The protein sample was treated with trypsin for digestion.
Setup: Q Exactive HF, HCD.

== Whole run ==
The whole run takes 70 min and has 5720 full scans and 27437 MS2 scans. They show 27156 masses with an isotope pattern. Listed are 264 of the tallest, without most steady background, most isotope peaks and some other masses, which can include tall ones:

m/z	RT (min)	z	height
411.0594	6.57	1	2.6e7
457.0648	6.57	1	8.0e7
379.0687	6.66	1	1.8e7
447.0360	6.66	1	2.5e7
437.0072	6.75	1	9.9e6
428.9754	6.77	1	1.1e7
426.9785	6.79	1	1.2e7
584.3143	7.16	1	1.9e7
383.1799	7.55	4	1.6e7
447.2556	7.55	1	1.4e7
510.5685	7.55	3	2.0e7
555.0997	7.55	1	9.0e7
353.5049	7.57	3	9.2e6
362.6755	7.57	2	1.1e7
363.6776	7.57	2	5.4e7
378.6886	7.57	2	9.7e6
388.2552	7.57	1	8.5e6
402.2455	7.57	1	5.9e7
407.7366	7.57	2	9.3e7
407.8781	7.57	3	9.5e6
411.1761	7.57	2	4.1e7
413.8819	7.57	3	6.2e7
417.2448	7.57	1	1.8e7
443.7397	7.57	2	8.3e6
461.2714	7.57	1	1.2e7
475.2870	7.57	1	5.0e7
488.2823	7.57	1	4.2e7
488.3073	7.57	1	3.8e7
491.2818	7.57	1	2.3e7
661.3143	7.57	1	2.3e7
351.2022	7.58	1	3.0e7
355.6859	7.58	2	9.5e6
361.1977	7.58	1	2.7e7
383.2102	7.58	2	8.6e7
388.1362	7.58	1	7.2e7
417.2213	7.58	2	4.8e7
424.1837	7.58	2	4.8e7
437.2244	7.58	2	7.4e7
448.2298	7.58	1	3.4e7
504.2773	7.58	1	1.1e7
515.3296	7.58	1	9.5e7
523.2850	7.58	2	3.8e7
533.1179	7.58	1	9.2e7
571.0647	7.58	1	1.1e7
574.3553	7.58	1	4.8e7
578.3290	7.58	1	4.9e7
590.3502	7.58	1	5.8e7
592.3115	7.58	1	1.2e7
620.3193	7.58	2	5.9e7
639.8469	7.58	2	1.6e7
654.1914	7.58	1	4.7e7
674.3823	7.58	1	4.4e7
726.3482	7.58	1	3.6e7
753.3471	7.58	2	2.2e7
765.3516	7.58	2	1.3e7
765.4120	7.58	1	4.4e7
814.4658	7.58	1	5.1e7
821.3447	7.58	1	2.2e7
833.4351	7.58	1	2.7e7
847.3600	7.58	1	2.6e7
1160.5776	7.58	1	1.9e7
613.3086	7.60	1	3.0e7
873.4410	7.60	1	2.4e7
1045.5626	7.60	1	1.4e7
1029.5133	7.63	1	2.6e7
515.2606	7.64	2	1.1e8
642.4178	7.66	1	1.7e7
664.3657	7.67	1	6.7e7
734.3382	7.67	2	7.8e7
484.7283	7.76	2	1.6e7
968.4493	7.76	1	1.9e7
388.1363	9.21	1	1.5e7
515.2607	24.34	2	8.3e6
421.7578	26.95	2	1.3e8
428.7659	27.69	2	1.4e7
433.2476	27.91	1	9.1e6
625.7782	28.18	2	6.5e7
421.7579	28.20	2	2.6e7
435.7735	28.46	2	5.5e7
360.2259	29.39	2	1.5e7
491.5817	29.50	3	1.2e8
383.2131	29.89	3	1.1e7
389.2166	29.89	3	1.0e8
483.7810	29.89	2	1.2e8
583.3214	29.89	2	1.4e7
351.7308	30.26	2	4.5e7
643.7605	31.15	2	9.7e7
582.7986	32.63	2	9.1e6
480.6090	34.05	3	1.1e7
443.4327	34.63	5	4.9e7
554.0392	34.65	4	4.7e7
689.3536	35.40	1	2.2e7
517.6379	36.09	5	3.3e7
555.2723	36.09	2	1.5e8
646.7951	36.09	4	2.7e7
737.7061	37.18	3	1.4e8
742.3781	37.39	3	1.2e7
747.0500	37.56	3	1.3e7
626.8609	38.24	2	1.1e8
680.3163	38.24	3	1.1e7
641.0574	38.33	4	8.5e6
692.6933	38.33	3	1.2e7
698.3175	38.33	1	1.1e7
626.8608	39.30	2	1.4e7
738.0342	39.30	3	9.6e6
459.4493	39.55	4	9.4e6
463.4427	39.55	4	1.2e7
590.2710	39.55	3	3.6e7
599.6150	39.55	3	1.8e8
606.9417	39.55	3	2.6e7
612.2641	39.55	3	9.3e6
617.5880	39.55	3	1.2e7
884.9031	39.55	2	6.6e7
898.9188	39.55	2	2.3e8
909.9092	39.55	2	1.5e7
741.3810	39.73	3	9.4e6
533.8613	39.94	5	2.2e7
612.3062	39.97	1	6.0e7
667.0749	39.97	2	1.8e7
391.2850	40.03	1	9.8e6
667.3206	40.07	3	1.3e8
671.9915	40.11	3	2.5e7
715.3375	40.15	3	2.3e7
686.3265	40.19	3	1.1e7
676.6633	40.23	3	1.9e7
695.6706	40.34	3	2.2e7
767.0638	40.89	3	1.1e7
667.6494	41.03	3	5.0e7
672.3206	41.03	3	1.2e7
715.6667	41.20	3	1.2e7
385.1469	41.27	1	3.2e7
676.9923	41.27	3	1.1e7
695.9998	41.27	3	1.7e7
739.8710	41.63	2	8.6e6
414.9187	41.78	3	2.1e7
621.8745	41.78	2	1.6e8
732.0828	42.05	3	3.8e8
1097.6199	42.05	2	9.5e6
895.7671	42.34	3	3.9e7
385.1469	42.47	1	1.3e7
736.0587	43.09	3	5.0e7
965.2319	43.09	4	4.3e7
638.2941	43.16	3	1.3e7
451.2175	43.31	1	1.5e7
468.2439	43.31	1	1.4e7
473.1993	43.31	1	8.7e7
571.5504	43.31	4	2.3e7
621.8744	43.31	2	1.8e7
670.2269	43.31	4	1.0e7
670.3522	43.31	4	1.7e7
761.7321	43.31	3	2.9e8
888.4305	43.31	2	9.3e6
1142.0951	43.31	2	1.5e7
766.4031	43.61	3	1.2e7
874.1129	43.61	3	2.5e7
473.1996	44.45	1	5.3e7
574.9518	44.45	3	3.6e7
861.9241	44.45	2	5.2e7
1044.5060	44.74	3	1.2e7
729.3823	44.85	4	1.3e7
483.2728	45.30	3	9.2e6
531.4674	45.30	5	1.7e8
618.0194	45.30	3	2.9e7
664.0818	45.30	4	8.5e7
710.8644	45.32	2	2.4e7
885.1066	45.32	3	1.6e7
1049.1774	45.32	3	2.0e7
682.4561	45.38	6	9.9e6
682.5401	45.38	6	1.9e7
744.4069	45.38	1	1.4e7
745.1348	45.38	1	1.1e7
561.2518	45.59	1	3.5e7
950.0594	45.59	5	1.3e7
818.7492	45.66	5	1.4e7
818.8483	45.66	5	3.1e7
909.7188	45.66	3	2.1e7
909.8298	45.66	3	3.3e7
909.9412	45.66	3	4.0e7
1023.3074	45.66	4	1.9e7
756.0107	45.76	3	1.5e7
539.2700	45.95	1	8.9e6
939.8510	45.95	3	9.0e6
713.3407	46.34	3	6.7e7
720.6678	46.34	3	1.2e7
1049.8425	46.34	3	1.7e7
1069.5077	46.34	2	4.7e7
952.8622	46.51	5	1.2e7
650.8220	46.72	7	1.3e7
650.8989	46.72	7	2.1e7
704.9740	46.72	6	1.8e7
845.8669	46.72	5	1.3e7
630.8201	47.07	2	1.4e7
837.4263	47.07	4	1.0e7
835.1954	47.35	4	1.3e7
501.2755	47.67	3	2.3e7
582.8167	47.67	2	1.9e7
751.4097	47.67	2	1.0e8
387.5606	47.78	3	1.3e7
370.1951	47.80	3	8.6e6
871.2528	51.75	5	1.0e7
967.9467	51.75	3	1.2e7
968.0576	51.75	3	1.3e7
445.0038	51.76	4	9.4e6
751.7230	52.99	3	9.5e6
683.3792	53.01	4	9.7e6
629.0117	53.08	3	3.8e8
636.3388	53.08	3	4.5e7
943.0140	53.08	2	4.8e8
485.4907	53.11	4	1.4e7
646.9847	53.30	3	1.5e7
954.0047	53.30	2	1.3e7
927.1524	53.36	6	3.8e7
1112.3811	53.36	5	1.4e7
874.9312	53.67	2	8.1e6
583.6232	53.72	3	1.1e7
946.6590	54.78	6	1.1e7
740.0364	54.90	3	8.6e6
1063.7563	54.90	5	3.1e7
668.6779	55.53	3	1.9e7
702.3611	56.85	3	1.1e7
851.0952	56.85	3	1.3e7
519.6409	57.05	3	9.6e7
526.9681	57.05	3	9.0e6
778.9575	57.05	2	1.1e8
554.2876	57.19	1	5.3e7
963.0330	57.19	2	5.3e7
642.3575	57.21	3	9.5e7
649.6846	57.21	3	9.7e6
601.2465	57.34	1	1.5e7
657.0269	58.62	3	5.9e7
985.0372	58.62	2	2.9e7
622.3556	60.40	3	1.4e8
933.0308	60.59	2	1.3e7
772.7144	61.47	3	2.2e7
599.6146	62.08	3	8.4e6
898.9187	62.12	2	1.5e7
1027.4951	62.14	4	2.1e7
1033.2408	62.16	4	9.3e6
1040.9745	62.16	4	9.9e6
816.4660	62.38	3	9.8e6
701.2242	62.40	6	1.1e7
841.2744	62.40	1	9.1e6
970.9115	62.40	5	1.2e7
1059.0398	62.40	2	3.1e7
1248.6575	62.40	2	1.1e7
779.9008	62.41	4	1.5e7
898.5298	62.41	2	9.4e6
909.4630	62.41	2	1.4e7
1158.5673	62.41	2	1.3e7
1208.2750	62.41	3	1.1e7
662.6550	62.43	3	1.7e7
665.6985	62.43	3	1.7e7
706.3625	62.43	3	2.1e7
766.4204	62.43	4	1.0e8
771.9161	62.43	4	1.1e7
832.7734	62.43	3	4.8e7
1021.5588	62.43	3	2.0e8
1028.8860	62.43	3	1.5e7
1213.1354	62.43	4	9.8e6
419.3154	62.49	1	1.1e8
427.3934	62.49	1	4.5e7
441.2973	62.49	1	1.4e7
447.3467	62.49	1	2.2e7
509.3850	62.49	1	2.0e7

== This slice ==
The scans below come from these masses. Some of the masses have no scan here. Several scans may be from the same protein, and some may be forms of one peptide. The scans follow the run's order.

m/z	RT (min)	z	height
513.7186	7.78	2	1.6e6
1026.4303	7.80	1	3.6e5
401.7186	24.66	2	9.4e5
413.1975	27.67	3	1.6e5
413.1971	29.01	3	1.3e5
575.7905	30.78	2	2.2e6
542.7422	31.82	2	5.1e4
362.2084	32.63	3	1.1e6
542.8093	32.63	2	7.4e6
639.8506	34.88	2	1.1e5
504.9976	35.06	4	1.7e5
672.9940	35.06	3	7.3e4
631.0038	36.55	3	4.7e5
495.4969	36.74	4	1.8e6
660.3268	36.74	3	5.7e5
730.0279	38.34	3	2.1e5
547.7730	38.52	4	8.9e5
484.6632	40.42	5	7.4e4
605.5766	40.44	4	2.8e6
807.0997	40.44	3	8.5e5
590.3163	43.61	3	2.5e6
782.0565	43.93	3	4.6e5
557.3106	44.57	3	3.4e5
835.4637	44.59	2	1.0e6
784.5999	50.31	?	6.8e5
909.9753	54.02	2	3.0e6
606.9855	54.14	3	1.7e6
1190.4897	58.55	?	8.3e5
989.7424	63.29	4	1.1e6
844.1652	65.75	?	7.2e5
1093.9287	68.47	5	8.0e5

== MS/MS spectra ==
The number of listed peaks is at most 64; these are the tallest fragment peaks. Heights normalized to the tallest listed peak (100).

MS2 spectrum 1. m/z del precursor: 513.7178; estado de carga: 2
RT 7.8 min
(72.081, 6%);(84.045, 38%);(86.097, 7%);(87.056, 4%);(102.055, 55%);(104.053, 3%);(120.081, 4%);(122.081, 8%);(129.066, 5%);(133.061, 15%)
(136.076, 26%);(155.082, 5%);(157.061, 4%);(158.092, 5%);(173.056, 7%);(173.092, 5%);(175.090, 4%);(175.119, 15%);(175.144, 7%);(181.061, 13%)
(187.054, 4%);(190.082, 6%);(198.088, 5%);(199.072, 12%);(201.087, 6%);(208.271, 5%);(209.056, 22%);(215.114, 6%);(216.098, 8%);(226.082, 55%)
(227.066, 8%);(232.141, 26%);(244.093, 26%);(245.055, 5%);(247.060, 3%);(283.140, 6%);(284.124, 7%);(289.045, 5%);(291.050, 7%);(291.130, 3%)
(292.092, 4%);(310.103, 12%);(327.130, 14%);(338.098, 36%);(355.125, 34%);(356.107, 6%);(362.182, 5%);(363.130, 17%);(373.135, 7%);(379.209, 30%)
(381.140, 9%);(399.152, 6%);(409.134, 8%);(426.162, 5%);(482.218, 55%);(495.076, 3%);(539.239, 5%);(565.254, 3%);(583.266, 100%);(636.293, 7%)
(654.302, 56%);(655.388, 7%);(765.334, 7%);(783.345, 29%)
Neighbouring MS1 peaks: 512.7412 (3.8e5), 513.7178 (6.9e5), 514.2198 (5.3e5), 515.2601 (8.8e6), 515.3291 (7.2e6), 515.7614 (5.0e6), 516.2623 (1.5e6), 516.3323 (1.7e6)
Annotation:
175.119 y1
232.141 y2
379.209 y3
482.218 y4
583.266 y5
654.302 y6
783.345 y7
244.093 b2
373.135 b3
158.092 y1-NH3
215.114 y2-NH3
362.182 y3-NH3
565.254 y5-H2O
636.293 y6-H2O
765.334 y7-H2O
226.082 b2-H2O
227.066 b2-NH3
355.125 b3-H2O
356.107 b3-NH3
426.162 b4-H2O
102.055 a1
216.098 a2
155.082 int(AT-H2O)
173.092 int(AT)
201.087 int(EA)
84.045 imm(E-H2O)
87.056 imm(N)
120.081 imm(F)
Match: ENEATCFGR
Match confidence: 0.99

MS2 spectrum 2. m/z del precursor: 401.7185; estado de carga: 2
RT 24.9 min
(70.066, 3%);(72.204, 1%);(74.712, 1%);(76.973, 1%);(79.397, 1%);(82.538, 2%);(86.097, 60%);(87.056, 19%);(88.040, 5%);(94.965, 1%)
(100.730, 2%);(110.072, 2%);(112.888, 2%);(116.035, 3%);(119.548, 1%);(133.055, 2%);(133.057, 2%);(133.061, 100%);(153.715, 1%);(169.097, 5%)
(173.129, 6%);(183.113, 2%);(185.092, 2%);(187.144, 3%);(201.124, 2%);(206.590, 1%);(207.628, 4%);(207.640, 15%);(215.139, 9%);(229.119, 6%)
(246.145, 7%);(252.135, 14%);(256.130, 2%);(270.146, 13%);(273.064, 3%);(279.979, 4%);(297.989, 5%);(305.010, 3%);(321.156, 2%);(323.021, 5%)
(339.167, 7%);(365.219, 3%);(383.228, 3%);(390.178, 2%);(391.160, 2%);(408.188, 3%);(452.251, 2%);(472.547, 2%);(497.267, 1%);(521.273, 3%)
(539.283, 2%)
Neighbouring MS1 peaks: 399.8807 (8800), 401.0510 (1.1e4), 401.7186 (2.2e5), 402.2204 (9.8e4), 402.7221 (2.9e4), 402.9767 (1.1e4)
Annotation: none
Match: not identified

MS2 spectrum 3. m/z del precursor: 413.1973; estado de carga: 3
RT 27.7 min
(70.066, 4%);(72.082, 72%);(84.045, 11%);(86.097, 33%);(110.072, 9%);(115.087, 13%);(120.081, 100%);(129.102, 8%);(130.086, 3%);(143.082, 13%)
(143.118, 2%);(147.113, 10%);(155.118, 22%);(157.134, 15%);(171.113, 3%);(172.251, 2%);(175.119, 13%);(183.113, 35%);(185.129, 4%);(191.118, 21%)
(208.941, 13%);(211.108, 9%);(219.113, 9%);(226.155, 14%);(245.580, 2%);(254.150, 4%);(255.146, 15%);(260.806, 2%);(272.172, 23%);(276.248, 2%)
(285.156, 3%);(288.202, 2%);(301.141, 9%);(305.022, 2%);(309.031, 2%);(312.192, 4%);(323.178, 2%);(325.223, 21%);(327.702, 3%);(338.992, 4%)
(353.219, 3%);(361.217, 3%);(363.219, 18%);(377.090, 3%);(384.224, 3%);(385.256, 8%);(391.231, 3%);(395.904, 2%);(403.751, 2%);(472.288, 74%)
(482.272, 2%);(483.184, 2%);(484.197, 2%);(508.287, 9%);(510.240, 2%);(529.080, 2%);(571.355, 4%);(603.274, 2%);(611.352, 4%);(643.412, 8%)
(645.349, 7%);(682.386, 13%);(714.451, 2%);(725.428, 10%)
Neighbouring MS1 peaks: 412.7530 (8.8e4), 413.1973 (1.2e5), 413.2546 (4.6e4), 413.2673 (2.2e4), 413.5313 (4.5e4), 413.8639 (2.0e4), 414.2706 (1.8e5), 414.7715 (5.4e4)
Annotation:
175.119 y1
361.217 y3
508.287 y4
645.349 y5
323.178 y5²⁺
510.240 y9²⁺
219.113 b2
191.118 a2
72.082 imm(V)
84.045 imm(E-H2O)
110.072 imm(H)
120.081 imm(F)
Match: FAAACEHFVSR
Match confidence: 0.95

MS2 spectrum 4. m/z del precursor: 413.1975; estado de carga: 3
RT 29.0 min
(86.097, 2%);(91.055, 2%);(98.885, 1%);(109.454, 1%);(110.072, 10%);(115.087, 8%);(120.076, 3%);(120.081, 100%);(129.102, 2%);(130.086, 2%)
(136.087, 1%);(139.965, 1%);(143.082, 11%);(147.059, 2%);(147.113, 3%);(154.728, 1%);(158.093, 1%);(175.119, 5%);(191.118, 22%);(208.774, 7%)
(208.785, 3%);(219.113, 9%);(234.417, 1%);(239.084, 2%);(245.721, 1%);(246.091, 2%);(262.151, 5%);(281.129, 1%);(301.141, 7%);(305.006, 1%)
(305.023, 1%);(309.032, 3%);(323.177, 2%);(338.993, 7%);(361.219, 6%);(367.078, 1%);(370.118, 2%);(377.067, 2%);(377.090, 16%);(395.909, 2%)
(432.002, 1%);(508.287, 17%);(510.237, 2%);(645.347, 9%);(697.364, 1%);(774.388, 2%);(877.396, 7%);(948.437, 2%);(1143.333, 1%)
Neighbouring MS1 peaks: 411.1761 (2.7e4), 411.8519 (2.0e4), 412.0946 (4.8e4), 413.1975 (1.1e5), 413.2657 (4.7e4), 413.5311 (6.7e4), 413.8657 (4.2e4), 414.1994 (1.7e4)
The same precursor as scan 3. Recurring here: scan 3's b2, y1, y3, y4, y5, y5²⁺ and y9²⁺.
Annotation:
175.119 y1
262.151 y2
361.219 y3
508.287 y4
645.347 y5
323.177 y5²⁺
774.388 y6
877.396 y7
948.437 y8
510.237 y9²⁺
219.113 b2
158.093 y1-NH3
191.118 a2
115.087 int(AA-CO)
143.082 int(AA)
246.091 int(AAC)
370.118 int(CEH)
110.072 imm(H)
120.081 imm(F)
Match: FAAACEHFVSR
Match confidence: 0.99

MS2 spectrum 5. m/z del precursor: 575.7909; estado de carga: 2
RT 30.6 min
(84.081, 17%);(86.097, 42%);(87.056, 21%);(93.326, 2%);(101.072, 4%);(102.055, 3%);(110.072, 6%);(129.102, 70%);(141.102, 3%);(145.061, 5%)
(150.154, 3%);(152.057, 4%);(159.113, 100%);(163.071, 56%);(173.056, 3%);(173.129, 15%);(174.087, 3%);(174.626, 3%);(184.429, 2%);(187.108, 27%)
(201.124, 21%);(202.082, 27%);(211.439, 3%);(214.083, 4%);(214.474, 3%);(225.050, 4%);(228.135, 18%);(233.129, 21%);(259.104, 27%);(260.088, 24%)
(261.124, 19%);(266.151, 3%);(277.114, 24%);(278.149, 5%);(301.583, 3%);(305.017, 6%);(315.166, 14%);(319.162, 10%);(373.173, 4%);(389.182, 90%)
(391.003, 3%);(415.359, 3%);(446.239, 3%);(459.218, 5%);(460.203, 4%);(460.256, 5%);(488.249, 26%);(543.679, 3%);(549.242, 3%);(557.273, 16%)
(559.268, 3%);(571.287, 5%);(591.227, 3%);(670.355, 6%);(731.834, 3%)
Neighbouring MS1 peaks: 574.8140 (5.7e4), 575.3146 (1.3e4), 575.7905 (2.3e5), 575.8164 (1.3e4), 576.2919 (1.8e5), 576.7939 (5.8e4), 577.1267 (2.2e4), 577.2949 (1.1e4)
Annotation: none
Match: no peptide assigned

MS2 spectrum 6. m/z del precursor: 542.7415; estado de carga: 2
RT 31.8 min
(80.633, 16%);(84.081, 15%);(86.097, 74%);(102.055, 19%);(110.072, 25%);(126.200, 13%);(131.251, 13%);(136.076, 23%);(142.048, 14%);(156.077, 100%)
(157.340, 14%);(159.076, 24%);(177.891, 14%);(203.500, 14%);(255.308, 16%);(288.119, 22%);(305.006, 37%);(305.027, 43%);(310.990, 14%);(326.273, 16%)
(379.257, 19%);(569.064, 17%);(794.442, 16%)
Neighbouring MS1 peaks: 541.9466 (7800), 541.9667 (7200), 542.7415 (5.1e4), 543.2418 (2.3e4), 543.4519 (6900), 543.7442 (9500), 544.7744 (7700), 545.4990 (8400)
Annotation:
156.077 y1
159.076 b2
288.119 b3
86.097 imm(L/I)
102.055 imm(E)
110.072 imm(H)
136.076 imm(Y)
Match: TGELYAYMH
Match confidence: 0.40

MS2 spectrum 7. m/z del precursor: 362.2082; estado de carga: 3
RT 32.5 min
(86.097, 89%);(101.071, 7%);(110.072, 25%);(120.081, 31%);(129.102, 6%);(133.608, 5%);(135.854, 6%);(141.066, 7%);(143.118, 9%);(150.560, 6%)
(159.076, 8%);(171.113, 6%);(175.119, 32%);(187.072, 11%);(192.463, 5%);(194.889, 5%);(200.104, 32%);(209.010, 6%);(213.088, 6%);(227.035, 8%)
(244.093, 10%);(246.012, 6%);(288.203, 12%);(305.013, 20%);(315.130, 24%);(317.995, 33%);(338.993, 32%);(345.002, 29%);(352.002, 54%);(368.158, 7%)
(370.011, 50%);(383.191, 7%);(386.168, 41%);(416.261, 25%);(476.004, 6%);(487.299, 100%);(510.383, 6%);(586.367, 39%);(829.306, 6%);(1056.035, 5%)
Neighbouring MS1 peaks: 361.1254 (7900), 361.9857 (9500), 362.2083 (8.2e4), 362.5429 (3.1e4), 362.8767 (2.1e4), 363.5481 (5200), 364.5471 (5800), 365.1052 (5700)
Annotation:
175.119 y1
288.203 y2
416.261 y3
487.299 y4
586.367 y5
187.072 b2
315.130 b4
386.168 b5
368.158 b5-H2O
159.076 a2
143.118 int(VA-CO)
171.113 int(VA)
200.104 int(AQ)
244.093 int(DAG)
86.097 imm(L/I)
101.071 imm(Q)
Match: ADAGAIVAQLR
Match confidence: 0.99

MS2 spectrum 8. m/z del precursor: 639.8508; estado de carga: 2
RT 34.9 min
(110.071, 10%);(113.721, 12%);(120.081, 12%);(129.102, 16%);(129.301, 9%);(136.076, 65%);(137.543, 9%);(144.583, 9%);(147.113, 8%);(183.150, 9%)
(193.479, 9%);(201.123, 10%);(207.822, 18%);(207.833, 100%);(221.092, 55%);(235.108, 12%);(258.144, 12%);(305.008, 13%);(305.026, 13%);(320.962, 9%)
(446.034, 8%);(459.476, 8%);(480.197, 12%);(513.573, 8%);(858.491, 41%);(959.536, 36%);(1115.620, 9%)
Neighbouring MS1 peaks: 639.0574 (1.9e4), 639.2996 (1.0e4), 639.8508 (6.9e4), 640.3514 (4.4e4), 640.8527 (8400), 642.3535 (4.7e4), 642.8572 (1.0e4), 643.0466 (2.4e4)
Annotation:
147.113 y1
858.491 y8
959.536 y9
1115.620 y11
221.092 b2
129.102 y1-H2O
201.123 y2-NH3
258.144 int(GVT)
136.076 imm(Y)
Match: YGVTPDLLTTAK
Match confidence: 0.90

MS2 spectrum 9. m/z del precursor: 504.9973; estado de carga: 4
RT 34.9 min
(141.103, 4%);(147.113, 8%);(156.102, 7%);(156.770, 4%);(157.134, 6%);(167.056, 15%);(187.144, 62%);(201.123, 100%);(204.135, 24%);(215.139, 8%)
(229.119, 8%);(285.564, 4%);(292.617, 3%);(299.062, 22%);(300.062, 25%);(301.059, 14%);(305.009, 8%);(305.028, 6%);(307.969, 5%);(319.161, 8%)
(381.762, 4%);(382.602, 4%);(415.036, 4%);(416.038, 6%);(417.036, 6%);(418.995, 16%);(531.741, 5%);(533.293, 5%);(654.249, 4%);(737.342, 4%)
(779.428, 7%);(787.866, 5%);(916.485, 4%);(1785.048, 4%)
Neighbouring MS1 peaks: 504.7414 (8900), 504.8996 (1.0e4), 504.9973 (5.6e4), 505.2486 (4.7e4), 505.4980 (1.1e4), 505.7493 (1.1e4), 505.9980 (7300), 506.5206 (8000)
Annotation:
147.113 y1
204.135 y2
319.161 y3
533.293 y5
779.428 y7
916.485 y8
737.342 y13²⁺
787.866 y14²⁺
229.119 b2
201.123 a2
187.144 int(IT-CO)
215.139 int(IT)
Match: DITLTSTCEHHFVTIDGK
Match confidence: 0.99

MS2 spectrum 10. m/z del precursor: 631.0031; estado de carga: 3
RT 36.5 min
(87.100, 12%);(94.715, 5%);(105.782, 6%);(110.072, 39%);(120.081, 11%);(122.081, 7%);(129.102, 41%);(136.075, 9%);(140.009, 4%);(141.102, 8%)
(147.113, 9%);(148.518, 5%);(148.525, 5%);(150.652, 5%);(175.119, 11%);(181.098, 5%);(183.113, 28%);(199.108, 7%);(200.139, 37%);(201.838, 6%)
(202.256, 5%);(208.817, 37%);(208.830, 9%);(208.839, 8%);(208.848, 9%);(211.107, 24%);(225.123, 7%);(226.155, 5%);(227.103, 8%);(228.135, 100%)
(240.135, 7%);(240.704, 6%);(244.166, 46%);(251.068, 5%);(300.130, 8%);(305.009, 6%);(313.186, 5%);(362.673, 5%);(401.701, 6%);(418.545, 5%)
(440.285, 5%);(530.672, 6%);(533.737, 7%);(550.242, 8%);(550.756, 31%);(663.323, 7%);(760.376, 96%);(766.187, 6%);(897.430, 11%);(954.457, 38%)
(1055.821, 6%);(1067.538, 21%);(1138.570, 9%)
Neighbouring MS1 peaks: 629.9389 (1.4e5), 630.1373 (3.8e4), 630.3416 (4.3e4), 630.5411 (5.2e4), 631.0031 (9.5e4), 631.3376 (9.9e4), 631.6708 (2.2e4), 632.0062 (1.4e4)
Annotation:
175.119 y1
550.242 y6
663.323 y7
760.376 y8
897.430 y9
954.457 y10
1067.538 y11
1138.570 y12
228.135 b2
211.107 b2-NH3
200.139 a2
300.130 int(NGGA)
313.186 int(GAIA)
110.072 imm(H)
Match: INLNGGAIALGHPLGCSGAR
Match confidence: 0.90

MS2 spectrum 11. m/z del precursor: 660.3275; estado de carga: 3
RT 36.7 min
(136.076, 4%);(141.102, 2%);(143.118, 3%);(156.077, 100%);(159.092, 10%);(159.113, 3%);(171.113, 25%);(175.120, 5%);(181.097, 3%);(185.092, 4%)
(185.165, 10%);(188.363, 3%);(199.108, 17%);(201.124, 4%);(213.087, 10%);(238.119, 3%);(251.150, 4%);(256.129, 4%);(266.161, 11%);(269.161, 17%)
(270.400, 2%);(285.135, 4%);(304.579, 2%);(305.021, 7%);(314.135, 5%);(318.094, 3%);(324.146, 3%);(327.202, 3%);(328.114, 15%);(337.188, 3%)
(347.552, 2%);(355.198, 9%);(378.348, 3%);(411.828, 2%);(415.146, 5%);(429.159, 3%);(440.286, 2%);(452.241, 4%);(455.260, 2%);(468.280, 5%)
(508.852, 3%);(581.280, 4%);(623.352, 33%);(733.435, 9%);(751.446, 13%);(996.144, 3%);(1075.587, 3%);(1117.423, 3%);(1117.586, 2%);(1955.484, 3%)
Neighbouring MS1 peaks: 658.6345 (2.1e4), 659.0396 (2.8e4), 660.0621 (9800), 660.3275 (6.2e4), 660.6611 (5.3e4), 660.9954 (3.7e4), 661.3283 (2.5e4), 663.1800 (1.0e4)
Annotation:
156.077 y1
269.161 y2
455.260 y4
623.352 y6
751.446 y7
199.108 b2
314.135 b3
429.159 b4
251.150 y2-H2O
733.435 y7-H2O
181.097 b2-H2O
171.113 a2
185.092 int(PD-CO)
213.087 int(PD)
238.119 int(PAS-H2O)
256.129 int(PAS)
266.161 int(HK)
318.094 int(DDS)
324.146 int(WH)
328.114 int(PDD)
355.198 int(PASV)
415.146 int(PDDS)
452.241 int(WHK)
468.280 int(PASVL)
581.280 int(EWHK)
159.092 imm(W)
Match: TPDDSFLEWHKPASVLH
Match confidence: 0.99

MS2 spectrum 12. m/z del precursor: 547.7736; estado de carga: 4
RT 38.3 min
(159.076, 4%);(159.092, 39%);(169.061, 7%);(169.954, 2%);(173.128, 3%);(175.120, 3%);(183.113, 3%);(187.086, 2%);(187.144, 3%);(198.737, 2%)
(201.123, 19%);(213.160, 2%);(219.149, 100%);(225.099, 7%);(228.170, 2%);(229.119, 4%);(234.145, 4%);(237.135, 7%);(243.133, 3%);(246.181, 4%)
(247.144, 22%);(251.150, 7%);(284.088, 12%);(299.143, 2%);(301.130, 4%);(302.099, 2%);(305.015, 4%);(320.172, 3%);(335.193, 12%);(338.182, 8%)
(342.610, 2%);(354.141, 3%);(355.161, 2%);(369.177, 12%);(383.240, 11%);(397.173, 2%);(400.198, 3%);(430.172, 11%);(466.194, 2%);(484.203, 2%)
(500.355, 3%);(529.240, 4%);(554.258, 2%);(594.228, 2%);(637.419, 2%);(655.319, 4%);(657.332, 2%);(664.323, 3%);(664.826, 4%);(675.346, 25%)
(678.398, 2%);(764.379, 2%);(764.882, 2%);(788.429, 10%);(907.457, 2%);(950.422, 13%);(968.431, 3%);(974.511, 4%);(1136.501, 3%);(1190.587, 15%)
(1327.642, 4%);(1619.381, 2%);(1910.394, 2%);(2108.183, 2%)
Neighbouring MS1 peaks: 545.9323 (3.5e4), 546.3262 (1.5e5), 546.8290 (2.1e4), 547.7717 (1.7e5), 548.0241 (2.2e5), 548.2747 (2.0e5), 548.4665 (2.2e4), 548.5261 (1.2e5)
Annotation:
246.181 y2
383.240 y3
675.346 y5
788.429 y6
974.511 y7
1190.587 y9
1327.642 y10
664.323 y10²⁺
764.379 y12²⁺
247.144 b2
228.170 y2-H2O
657.332 y5-H2O
655.319 y10-H2O²⁺
219.149 a2
173.128 int(IS-CO)
183.113 int(IS-H2O)
201.123 int(IS)
225.099 int(HS)
229.119 int(VE)
237.135 int(HV)
243.133 int(IE)
251.150 int(IH)
284.088 int(EGD-H2O)
301.130 int(YH)
302.099 int(EGD)
320.172 int(SIH-H2O)
338.182 int(SIH)
354.141 int(HSE)
400.198 int(YHV)
430.172 int(EYH)
529.240 int(EYHV)
159.092 imm(W)
664.826 y10²⁺ isotope
764.882 y12²⁺ isotope
Match: FVEGDISIHSEWIEYHVK
Match confidence: 0.99

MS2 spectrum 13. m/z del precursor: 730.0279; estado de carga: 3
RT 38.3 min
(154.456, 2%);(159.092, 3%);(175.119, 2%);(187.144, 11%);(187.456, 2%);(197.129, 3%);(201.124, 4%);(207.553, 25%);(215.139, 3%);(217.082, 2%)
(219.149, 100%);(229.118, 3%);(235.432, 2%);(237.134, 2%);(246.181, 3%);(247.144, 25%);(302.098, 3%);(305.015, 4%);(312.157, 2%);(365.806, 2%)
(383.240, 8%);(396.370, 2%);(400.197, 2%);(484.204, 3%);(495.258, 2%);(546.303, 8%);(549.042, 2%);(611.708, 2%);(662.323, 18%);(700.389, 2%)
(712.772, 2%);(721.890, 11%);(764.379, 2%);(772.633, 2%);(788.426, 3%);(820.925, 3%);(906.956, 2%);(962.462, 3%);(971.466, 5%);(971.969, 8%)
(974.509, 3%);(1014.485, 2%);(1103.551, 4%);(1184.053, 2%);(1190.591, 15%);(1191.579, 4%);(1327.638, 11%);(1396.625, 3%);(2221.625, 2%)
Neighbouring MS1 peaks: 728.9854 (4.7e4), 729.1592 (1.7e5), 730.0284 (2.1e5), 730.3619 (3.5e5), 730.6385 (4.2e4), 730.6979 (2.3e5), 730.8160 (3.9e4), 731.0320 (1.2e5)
The same neutral mass as scan 12, in a different charge state and at about the same time. Recurring here: scan 12's b2, y2, y3, y6, y7, y9, y10 and y12²⁺.
Annotation:
246.181 y2
383.240 y3
546.303 y4
788.426 y6
974.509 y7
1103.551 y8
1190.591 y9
1327.638 y10
764.379 y12²⁺
820.925 y13²⁺
906.956 y15²⁺
971.466 y16²⁺
247.144 b2
962.462 y16-H2O²⁺
219.149 a2
201.124 int(IS)
217.082 int(SE)
229.118 int(VE)
237.134 int(HV)
302.098 int(EGD)
400.197 int(YHV)
159.092 imm(W)
971.969 y16²⁺ isotope
Match: FVEGDISIHSEWIEYHVK
Match confidence: 0.99

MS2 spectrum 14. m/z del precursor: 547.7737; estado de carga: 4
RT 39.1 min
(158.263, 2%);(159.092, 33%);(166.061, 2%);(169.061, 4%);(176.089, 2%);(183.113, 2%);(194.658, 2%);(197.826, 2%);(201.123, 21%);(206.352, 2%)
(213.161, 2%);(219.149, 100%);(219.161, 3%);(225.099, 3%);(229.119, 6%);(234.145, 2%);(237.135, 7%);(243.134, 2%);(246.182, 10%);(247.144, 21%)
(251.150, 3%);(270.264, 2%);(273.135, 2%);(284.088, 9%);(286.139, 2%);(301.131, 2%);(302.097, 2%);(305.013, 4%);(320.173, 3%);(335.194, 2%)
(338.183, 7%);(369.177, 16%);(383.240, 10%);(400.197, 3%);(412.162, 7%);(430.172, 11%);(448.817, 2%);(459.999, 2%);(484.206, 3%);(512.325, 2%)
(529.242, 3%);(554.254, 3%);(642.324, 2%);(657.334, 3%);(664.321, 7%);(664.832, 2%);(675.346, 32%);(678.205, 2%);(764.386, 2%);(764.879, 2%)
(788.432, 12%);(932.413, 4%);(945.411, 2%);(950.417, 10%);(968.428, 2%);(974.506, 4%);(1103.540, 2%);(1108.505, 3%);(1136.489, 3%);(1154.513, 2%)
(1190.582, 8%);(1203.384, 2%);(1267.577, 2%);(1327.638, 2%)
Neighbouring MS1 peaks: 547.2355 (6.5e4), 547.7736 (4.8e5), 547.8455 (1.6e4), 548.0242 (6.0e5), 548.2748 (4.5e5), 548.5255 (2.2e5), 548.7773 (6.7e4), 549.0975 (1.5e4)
The same precursor as scan 12. Recurring here: scan 12's y3, y5, y6, y7, y9, y10, y10²⁺ and y12²⁺.
Annotation:
246.182 y2
383.240 y3
675.346 y5
338.183 y5²⁺
788.432 y6
974.506 y7
1103.540 y8
1190.582 y9
1327.638 y10
664.321 y10²⁺
764.386 y12²⁺
247.144 b2
657.334 y5-H2O
219.149 a2
183.113 int(IS-H2O)
201.123 int(IS)
225.099 int(HS)
229.119 int(VE)
237.135 int(HV)
243.134 int(IE)
251.150 int(IH)
273.135 int(YH-CO)
284.088 int(EGD-H2O)
286.139 int(VEG)
301.131 int(YH)
302.097 int(EGD)
400.197 int(YHV)
412.162 int(EYH-H2O)
430.172 int(EYH)
529.242 int(EYHV)
159.092 imm(W)
Match: FVEGDISIHSEWIEYHVK
Match confidence: 0.99

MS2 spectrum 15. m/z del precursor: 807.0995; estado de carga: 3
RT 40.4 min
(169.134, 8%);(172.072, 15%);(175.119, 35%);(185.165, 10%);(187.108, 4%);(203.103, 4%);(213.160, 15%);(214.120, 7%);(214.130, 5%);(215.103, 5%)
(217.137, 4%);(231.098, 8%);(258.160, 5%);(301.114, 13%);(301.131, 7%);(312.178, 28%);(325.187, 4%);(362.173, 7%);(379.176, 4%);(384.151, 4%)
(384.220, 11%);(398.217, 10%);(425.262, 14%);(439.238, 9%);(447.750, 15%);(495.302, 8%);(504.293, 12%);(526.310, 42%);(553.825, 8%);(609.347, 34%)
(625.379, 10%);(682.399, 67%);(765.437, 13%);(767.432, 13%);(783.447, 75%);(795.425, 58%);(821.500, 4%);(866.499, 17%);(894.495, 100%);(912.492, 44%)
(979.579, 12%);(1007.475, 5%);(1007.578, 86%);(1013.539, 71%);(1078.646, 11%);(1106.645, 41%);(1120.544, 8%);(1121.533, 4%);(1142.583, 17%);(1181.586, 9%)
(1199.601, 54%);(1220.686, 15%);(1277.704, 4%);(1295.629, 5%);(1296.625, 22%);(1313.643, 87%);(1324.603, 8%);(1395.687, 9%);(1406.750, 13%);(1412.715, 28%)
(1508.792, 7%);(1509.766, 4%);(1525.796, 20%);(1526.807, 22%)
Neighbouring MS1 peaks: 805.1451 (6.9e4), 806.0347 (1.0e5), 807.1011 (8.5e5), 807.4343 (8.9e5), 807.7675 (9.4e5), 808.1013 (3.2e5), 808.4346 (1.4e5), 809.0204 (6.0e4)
Annotation:
175.119 y1
312.178 y2
425.262 y3
526.310 y4
625.379 y5
682.399 y6
783.447 y7
912.492 y8
1013.539 y9
1142.583 y10
1199.601 y11
1313.643 y12
1412.715 y13
1525.796 y14
214.130 b2
495.302 b5
609.347 b6
795.425 b7
398.217 b7²⁺
894.495 b8
447.750 b8²⁺
1007.578 b9
504.293 b9²⁺
1106.645 b10
553.825 b10²⁺
1220.686 b11
1277.704 b12
1406.750 b13
765.437 y7-H2O
1181.586 y11-H2O
1295.629 y12-H2O
1296.625 y12-NH3
1395.687 y13-NH3
439.238 b8-NH3²⁺
767.432 a7
866.499 a8
979.579 a9
1078.646 a10
172.072 int(NG)
185.165 int(VL-CO)
203.103 int(ET-CO)
213.160 int(VL)
214.120 int(VN)
231.098 int(ET)
301.114 int(NGE)
301.131 int(NW)
325.187 int(PLN)
1526.807 y14 isotope
Match: GRAPLNWVLVNGETETGVTLHR
Match confidence: 0.99

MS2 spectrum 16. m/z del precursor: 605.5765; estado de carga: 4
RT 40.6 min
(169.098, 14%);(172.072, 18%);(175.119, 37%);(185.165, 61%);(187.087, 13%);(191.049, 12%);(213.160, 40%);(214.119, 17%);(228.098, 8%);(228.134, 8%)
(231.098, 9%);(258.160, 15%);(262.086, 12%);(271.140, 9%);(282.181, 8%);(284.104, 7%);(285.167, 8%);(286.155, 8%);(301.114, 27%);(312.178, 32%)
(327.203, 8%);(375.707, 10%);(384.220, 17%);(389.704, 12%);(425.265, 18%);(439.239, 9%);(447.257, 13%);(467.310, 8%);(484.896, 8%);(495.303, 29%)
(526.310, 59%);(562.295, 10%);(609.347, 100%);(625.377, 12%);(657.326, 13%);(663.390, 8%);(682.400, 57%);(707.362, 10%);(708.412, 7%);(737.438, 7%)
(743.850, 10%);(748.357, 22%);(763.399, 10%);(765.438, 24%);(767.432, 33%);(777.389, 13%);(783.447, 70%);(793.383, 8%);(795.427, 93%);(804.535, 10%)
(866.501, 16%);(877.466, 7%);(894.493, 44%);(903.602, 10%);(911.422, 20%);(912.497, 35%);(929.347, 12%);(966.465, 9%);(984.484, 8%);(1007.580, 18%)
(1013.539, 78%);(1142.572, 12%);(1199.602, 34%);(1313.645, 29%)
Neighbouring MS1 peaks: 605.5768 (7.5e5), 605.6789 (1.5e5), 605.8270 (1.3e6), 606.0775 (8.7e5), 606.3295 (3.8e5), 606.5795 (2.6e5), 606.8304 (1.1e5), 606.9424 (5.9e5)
The same neutral mass as scan 15, in a different charge state and at about the same time. The peaks in common include scan 15's y5, y6, y7, y8, y9, y10, y11 and y12.
Annotation:
175.119 y1
312.178 y2
425.265 y3
526.310 y4
625.377 y5
682.400 y6
783.447 y7
912.497 y8
1013.539 y9
1142.572 y10
1199.602 y11
1313.645 y12
657.326 y12²⁺
763.399 y14²⁺
285.167 b3
495.303 b5
609.347 b6
795.427 b7
894.493 b8
1007.580 b9
765.438 y7-H2O
389.704 b7-NH3²⁺
877.466 b8-NH3
439.239 b8-NH3²⁺
467.310 a5
767.432 a7
866.501 a8
169.098 int(AP)
172.072 int(NG)
185.165 int(VL-CO)
213.160 int(VL)
214.119 int(VN)
228.134 int(LN)
231.098 int(ET)
258.160 int(WV-CO)
271.140 int(VNG)
282.181 int(APL)
286.155 int(WV)
301.114 int(NGE)
327.203 int(LVN)
Match: GRAPLNWVLVNGETETGVTLHR
Match confidence: 0.99

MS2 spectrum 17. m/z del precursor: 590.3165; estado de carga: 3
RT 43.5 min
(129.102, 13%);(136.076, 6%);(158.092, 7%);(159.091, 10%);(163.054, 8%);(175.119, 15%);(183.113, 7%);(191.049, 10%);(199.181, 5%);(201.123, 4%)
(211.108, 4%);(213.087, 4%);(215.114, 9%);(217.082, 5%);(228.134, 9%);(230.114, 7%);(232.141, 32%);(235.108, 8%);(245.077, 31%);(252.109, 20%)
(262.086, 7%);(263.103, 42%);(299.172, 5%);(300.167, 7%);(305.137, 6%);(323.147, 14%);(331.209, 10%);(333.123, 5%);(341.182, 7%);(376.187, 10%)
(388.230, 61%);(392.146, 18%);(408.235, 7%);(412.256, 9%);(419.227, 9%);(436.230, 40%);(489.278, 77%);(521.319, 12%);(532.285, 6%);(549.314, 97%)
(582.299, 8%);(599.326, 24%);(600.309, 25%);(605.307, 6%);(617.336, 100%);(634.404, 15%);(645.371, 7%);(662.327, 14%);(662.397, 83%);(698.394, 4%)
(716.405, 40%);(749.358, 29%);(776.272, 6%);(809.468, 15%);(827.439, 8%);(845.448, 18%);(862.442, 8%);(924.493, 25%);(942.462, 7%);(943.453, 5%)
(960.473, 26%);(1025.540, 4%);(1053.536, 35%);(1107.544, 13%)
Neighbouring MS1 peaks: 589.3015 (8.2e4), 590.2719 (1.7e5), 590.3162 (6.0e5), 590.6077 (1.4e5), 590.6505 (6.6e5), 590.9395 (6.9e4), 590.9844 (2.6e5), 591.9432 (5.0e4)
Annotation:
175.119 y1
232.141 y2
331.209 y3
388.230 y4
489.278 y5
617.336 y6
716.405 y7
845.448 y8
960.473 y9
1107.544 y10
252.109 b2
323.147 b3
436.230 b4
549.314 b5
662.397 b6
809.468 b7
924.493 b8
1053.536 b9
158.092 y1-NH3
215.114 y2-NH3
599.326 y6-H2O
600.309 y6-NH3
300.167 y6-H2O²⁺
698.394 y7-H2O
827.439 y8-H2O
942.462 y9-H2O
943.453 y9-NH3
305.137 b3-H2O
532.285 b5-NH3
645.371 b6-NH3
408.235 a4
521.319 a5
634.404 a6
1025.540 a9
217.082 int(DE-CO)
228.134 int(VQ)
230.114 int(QT)
235.108 int(FD-CO)
245.077 int(DE)
263.103 int(FD)
299.172 int(NAL)
376.187 int(IFD)
392.146 int(FDE)
412.256 int(NALL)
Match: HNALLIFDEVQTGVGR
Match confidence: 0.99
Probable second peptide in the scan: SCAAAGTECLISGWGNTK, charge 3, m/z 590.27; its peaks: b2 191.049, b3 262.086, b4 333.123, y4 419.227, y5 605.307, y6 662.327, y7 749.358, y8 862.442

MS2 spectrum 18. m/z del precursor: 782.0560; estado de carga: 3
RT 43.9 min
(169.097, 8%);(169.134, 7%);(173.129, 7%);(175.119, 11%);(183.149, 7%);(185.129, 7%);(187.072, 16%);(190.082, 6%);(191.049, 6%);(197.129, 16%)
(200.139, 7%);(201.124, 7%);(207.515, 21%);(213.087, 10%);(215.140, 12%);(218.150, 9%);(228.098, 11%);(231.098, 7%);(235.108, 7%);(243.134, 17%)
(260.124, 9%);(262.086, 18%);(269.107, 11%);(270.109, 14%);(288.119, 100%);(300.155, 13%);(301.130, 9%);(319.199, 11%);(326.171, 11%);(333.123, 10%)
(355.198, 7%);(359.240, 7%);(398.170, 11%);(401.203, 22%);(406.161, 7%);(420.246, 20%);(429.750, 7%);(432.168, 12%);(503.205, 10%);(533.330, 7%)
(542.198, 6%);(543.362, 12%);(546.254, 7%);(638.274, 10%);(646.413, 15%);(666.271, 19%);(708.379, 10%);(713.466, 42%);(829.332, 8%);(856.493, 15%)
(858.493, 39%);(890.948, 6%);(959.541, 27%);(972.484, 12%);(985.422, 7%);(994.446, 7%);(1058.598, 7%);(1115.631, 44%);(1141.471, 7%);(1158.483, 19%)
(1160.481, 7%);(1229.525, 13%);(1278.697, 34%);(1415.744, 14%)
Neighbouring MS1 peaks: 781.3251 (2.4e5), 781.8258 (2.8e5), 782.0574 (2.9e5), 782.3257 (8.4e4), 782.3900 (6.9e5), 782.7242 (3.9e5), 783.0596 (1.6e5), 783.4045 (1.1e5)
Relative to scan 8, this peptide measures about 1065.46 Da heavier. The peaks in common include scan 8's y8, y9 and y11.
Annotation:
218.150 y2
319.199 y3
420.246 y4
533.330 y5
646.413 y6
858.493 y8
429.750 y8²⁺
959.541 y9
1115.631 y11
1278.697 y12
1415.744 y13
708.379 y13²⁺
890.948 y16²⁺
972.484 y17²⁺
288.119 b3
401.203 b4
1229.525 b10
200.139 y2-H2O
201.124 y2-NH3
270.109 b3-H2O
546.254 b5-H2O
260.124 a3
187.072 int(GE)
197.129 int(LT-H2O)
213.087 int(PD)
215.140 int(LT)
235.108 int(YA)
243.134 int(EL)
269.107 int(MH)
300.155 int(GEL)
301.130 int(HY)
326.171 int(PDL)
355.198 int(GVTP)
398.170 int(YAY)
432.168 int(YMH)
503.205 int(AYMH)
Match: TGELYAYMHYGVTPDLLTTAK
Match confidence: 0.99

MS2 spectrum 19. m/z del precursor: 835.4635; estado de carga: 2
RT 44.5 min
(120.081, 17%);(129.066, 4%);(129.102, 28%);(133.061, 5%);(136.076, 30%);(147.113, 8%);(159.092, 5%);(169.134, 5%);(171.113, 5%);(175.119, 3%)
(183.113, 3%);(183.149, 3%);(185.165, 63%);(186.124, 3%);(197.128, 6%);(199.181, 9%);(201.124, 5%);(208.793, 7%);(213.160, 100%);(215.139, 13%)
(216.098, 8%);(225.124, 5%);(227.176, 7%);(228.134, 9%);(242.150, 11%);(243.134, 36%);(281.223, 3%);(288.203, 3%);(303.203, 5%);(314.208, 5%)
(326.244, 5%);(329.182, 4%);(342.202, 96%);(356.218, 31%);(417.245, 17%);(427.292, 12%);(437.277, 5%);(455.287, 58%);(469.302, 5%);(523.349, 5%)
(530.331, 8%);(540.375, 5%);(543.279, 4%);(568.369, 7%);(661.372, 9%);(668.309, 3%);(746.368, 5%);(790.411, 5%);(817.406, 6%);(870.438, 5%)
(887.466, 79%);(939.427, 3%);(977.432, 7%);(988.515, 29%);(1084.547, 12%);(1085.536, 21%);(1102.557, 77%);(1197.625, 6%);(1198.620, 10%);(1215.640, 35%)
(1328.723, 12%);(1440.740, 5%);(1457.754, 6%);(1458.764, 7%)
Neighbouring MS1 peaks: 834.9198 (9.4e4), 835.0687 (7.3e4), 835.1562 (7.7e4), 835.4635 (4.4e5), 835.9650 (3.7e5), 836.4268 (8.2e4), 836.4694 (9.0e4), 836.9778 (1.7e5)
Annotation:
147.113 y1
303.203 y3
417.245 y4
530.331 y5
661.372 y6
790.411 y7
887.466 y8
988.515 y9
1102.557 y10
1215.640 y11
1328.723 y12
213.160 b2
342.202 b3
455.287 b4
568.369 b5
129.102 y1-H2O
870.438 y8-NH3
1084.547 y10-H2O
1085.536 y10-NH3
1197.625 y11-H2O
1198.620 y11-NH3
1440.740 y13-NH3
437.277 b4-H2O
185.165 a2
314.208 a3
427.292 a4
540.375 a5
199.181 int(LI-CO)
215.139 int(LE-CO)
216.098 int(NT)
225.124 int(LE-H2O)
227.176 int(LI)
228.134 int(IN)
243.134 int(LE)
329.182 int(INT)
356.218 int(LEL)
469.302 int(LELI)
Match: VLELINTPEMLNGVK
Match confidence: 0.99

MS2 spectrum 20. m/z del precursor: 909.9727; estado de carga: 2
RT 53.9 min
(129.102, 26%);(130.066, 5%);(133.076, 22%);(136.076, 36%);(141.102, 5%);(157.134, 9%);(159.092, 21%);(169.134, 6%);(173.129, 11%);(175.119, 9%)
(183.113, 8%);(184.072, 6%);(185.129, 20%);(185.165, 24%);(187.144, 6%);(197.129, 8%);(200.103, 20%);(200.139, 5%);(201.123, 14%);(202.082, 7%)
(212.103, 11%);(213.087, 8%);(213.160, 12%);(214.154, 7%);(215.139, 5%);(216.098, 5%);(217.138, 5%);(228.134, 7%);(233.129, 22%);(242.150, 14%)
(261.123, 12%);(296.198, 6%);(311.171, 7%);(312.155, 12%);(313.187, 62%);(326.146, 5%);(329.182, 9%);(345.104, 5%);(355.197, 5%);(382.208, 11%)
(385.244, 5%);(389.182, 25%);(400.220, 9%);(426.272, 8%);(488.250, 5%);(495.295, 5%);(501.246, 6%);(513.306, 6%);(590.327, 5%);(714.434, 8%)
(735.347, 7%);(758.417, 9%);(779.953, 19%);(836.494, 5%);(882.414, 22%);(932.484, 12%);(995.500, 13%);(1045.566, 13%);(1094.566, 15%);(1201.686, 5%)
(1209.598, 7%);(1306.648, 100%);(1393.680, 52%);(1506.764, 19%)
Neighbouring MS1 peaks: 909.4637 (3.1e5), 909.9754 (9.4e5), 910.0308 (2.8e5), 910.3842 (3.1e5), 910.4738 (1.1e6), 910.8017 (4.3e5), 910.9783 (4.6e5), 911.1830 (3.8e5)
Annotation:
175.119 y1
501.246 y3
735.347 y5
882.414 y6
995.500 y7
1094.566 y8
1209.598 y9
1306.648 y10
1393.680 y11
1506.764 y12
185.129 b2
313.187 b3
426.272 b4
513.306 b5
495.295 b5-H2O
157.134 a2
173.129 int(LS-CO)
183.113 int(LS-H2O)
185.165 int(VI-CO)
200.103 int(AQ)
201.123 int(LS)
213.087 int(PD)
213.160 int(VI)
214.154 int(QL-CO)
242.150 int(QL)
311.171 int(QLS-H2O)
312.155 int(PDV)
329.182 int(QLS)
400.220 int(AQLS)
136.076 imm(Y)
Match: IAQLSPDVIFSFYYR
Match confidence: 0.99

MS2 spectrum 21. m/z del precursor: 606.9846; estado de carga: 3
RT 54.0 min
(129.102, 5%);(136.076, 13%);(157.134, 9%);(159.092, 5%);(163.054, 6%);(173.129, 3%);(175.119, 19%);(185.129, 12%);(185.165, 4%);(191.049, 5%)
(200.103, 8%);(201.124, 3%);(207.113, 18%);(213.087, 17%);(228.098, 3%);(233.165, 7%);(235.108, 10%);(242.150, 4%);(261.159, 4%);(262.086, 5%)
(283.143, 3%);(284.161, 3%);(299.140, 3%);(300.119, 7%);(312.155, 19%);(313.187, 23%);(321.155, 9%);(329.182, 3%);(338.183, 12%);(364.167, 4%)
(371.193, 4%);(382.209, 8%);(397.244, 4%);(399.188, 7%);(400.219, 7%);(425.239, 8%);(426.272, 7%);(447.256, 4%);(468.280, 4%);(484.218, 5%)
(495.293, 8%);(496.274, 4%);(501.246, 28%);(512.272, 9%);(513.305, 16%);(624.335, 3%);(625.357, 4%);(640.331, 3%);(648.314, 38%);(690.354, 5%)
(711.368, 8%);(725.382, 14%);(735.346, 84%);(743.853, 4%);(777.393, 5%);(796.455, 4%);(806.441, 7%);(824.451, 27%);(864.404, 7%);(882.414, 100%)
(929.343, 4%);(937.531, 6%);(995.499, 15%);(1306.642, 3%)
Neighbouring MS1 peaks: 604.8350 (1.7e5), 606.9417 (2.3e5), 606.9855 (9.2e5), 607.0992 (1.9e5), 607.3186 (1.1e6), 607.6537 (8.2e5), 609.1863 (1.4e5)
Same neutral mass as scan 20, at another charge and at about the same time. Recurring here: that scan's b4, b5, y1, y3, y5, y6, y7 and y10.
Annotation:
175.119 y1
338.183 y2
501.246 y3
648.314 y4
735.346 y5
882.414 y6
995.499 y7
1306.642 y10
185.129 b2
313.187 b3
426.272 b4
513.305 b5
725.382 b7
824.451 b8
937.531 b9
321.155 y2-NH3
484.218 y3-NH3
864.404 y6-H2O
495.293 b5-H2O
496.274 b5-NH3
806.441 b8-H2O
157.134 a2
796.455 a8
173.129 int(LS-CO)
200.103 int(AQ)
201.124 int(LS)
207.113 int(FS-CO)
213.087 int(PD)
233.165 int(IF-CO)
235.108 int(FS)
242.150 int(QL)
261.159 int(IF)
300.119 int(SPD)
312.155 int(PDV)
329.182 int(QLS)
399.188 int(SPDV)
400.219 int(AQLS)
425.239 int(PDVI)
136.076 imm(Y)
Match: IAQLSPDVIFSFYYR
Match confidence: 0.99

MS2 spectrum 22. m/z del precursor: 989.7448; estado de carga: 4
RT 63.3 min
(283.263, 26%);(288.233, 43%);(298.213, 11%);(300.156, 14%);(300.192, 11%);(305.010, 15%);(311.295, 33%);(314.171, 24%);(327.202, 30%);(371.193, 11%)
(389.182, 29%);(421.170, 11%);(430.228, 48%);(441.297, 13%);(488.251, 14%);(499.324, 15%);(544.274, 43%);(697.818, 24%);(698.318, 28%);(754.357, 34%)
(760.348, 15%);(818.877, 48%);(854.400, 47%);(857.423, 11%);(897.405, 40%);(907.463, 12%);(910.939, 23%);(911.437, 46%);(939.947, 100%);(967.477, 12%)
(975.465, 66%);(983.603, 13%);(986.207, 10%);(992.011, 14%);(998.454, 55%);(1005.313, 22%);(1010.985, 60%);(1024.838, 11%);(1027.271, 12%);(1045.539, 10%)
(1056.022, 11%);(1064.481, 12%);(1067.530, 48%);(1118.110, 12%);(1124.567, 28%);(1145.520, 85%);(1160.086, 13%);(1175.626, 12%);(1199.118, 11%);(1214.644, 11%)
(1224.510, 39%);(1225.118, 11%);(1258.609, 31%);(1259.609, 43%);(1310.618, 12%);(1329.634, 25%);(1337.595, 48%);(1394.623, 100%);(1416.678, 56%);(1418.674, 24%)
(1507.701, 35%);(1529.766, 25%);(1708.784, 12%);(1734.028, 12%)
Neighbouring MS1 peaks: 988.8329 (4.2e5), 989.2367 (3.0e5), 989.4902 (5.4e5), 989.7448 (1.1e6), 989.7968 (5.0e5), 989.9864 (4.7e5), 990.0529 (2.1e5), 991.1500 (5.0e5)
Annotation:
430.228 y4
544.274 y5
760.348 y7
897.405 y8
998.454 y9
1145.520 y10
1258.609 y11
1329.634 y12
1416.678 y13
1529.766 y14
911.437 y16²⁺
939.947 y17²⁺
975.465 y18²⁺
1010.985 y19²⁺
1067.530 y20²⁺
300.192 b3
1064.481 b9
1224.510 b11
1337.595 b12
1394.623 b13
697.818 b13²⁺
1507.701 b14
754.357 b14²⁺
818.877 b15²⁺
854.400 b16²⁺
910.939 b17²⁺
967.477 b18²⁺
298.213 int(ALL)
300.156 int(GIE)
314.171 int(IEA)
371.193 int(GIEA)
421.170 int(AGYE)
698.318 b13²⁺ isotope
1259.609 y11 isotope
Match: TVVFAYHDMGCLGIEALLAAGYEISAIFTHTDNPGEK selected as M+2
Match confidence: 0.90

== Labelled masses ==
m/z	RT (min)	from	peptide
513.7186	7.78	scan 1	ENEATCFGR
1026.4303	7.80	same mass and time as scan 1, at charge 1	ENEATCFGR
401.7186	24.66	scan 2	no label
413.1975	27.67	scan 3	FAAACEHFVSR
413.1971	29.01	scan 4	FAAACEHFVSR
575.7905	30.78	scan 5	no label
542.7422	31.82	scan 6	TGELYAYMH (only a guess)
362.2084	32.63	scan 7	ADAGAIVAQLR
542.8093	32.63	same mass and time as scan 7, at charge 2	ADAGAIVAQLR
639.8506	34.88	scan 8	YGVTPDLLTTAK
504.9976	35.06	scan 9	DITLTSTCEHHFVTIDGK
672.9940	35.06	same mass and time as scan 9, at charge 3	DITLTSTCEHHFVTIDGK
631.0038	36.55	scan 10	INLNGGAIALGHPLGCSGAR
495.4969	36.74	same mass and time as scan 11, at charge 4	TPDDSFLEWHKPASVLH
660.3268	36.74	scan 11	TPDDSFLEWHKPASVLH
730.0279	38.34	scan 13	FVEGDISIHSEWIEYHVK
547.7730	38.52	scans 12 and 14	FVEGDISIHSEWIEYHVK
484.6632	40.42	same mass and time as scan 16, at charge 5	GRAPLNWVLVNGETETGVTLHR
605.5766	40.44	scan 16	GRAPLNWVLVNGETETGVTLHR
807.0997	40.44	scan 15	GRAPLNWVLVNGETETGVTLHR
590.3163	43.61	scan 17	HNALLIFDEVQTGVGR
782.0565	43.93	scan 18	TGELYAYMHYGVTPDLLTTAK
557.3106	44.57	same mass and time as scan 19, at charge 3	VLELINTPEMLNGVK
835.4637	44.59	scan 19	VLELINTPEMLNGVK
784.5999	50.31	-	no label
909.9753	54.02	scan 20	IAQLSPDVIFSFYYR
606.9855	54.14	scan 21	IAQLSPDVIFSFYYR
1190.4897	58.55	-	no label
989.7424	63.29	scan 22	TVVFAYHDMGCLGIEALLAAGYEISAIFTHTDNPGEK selected as M+2
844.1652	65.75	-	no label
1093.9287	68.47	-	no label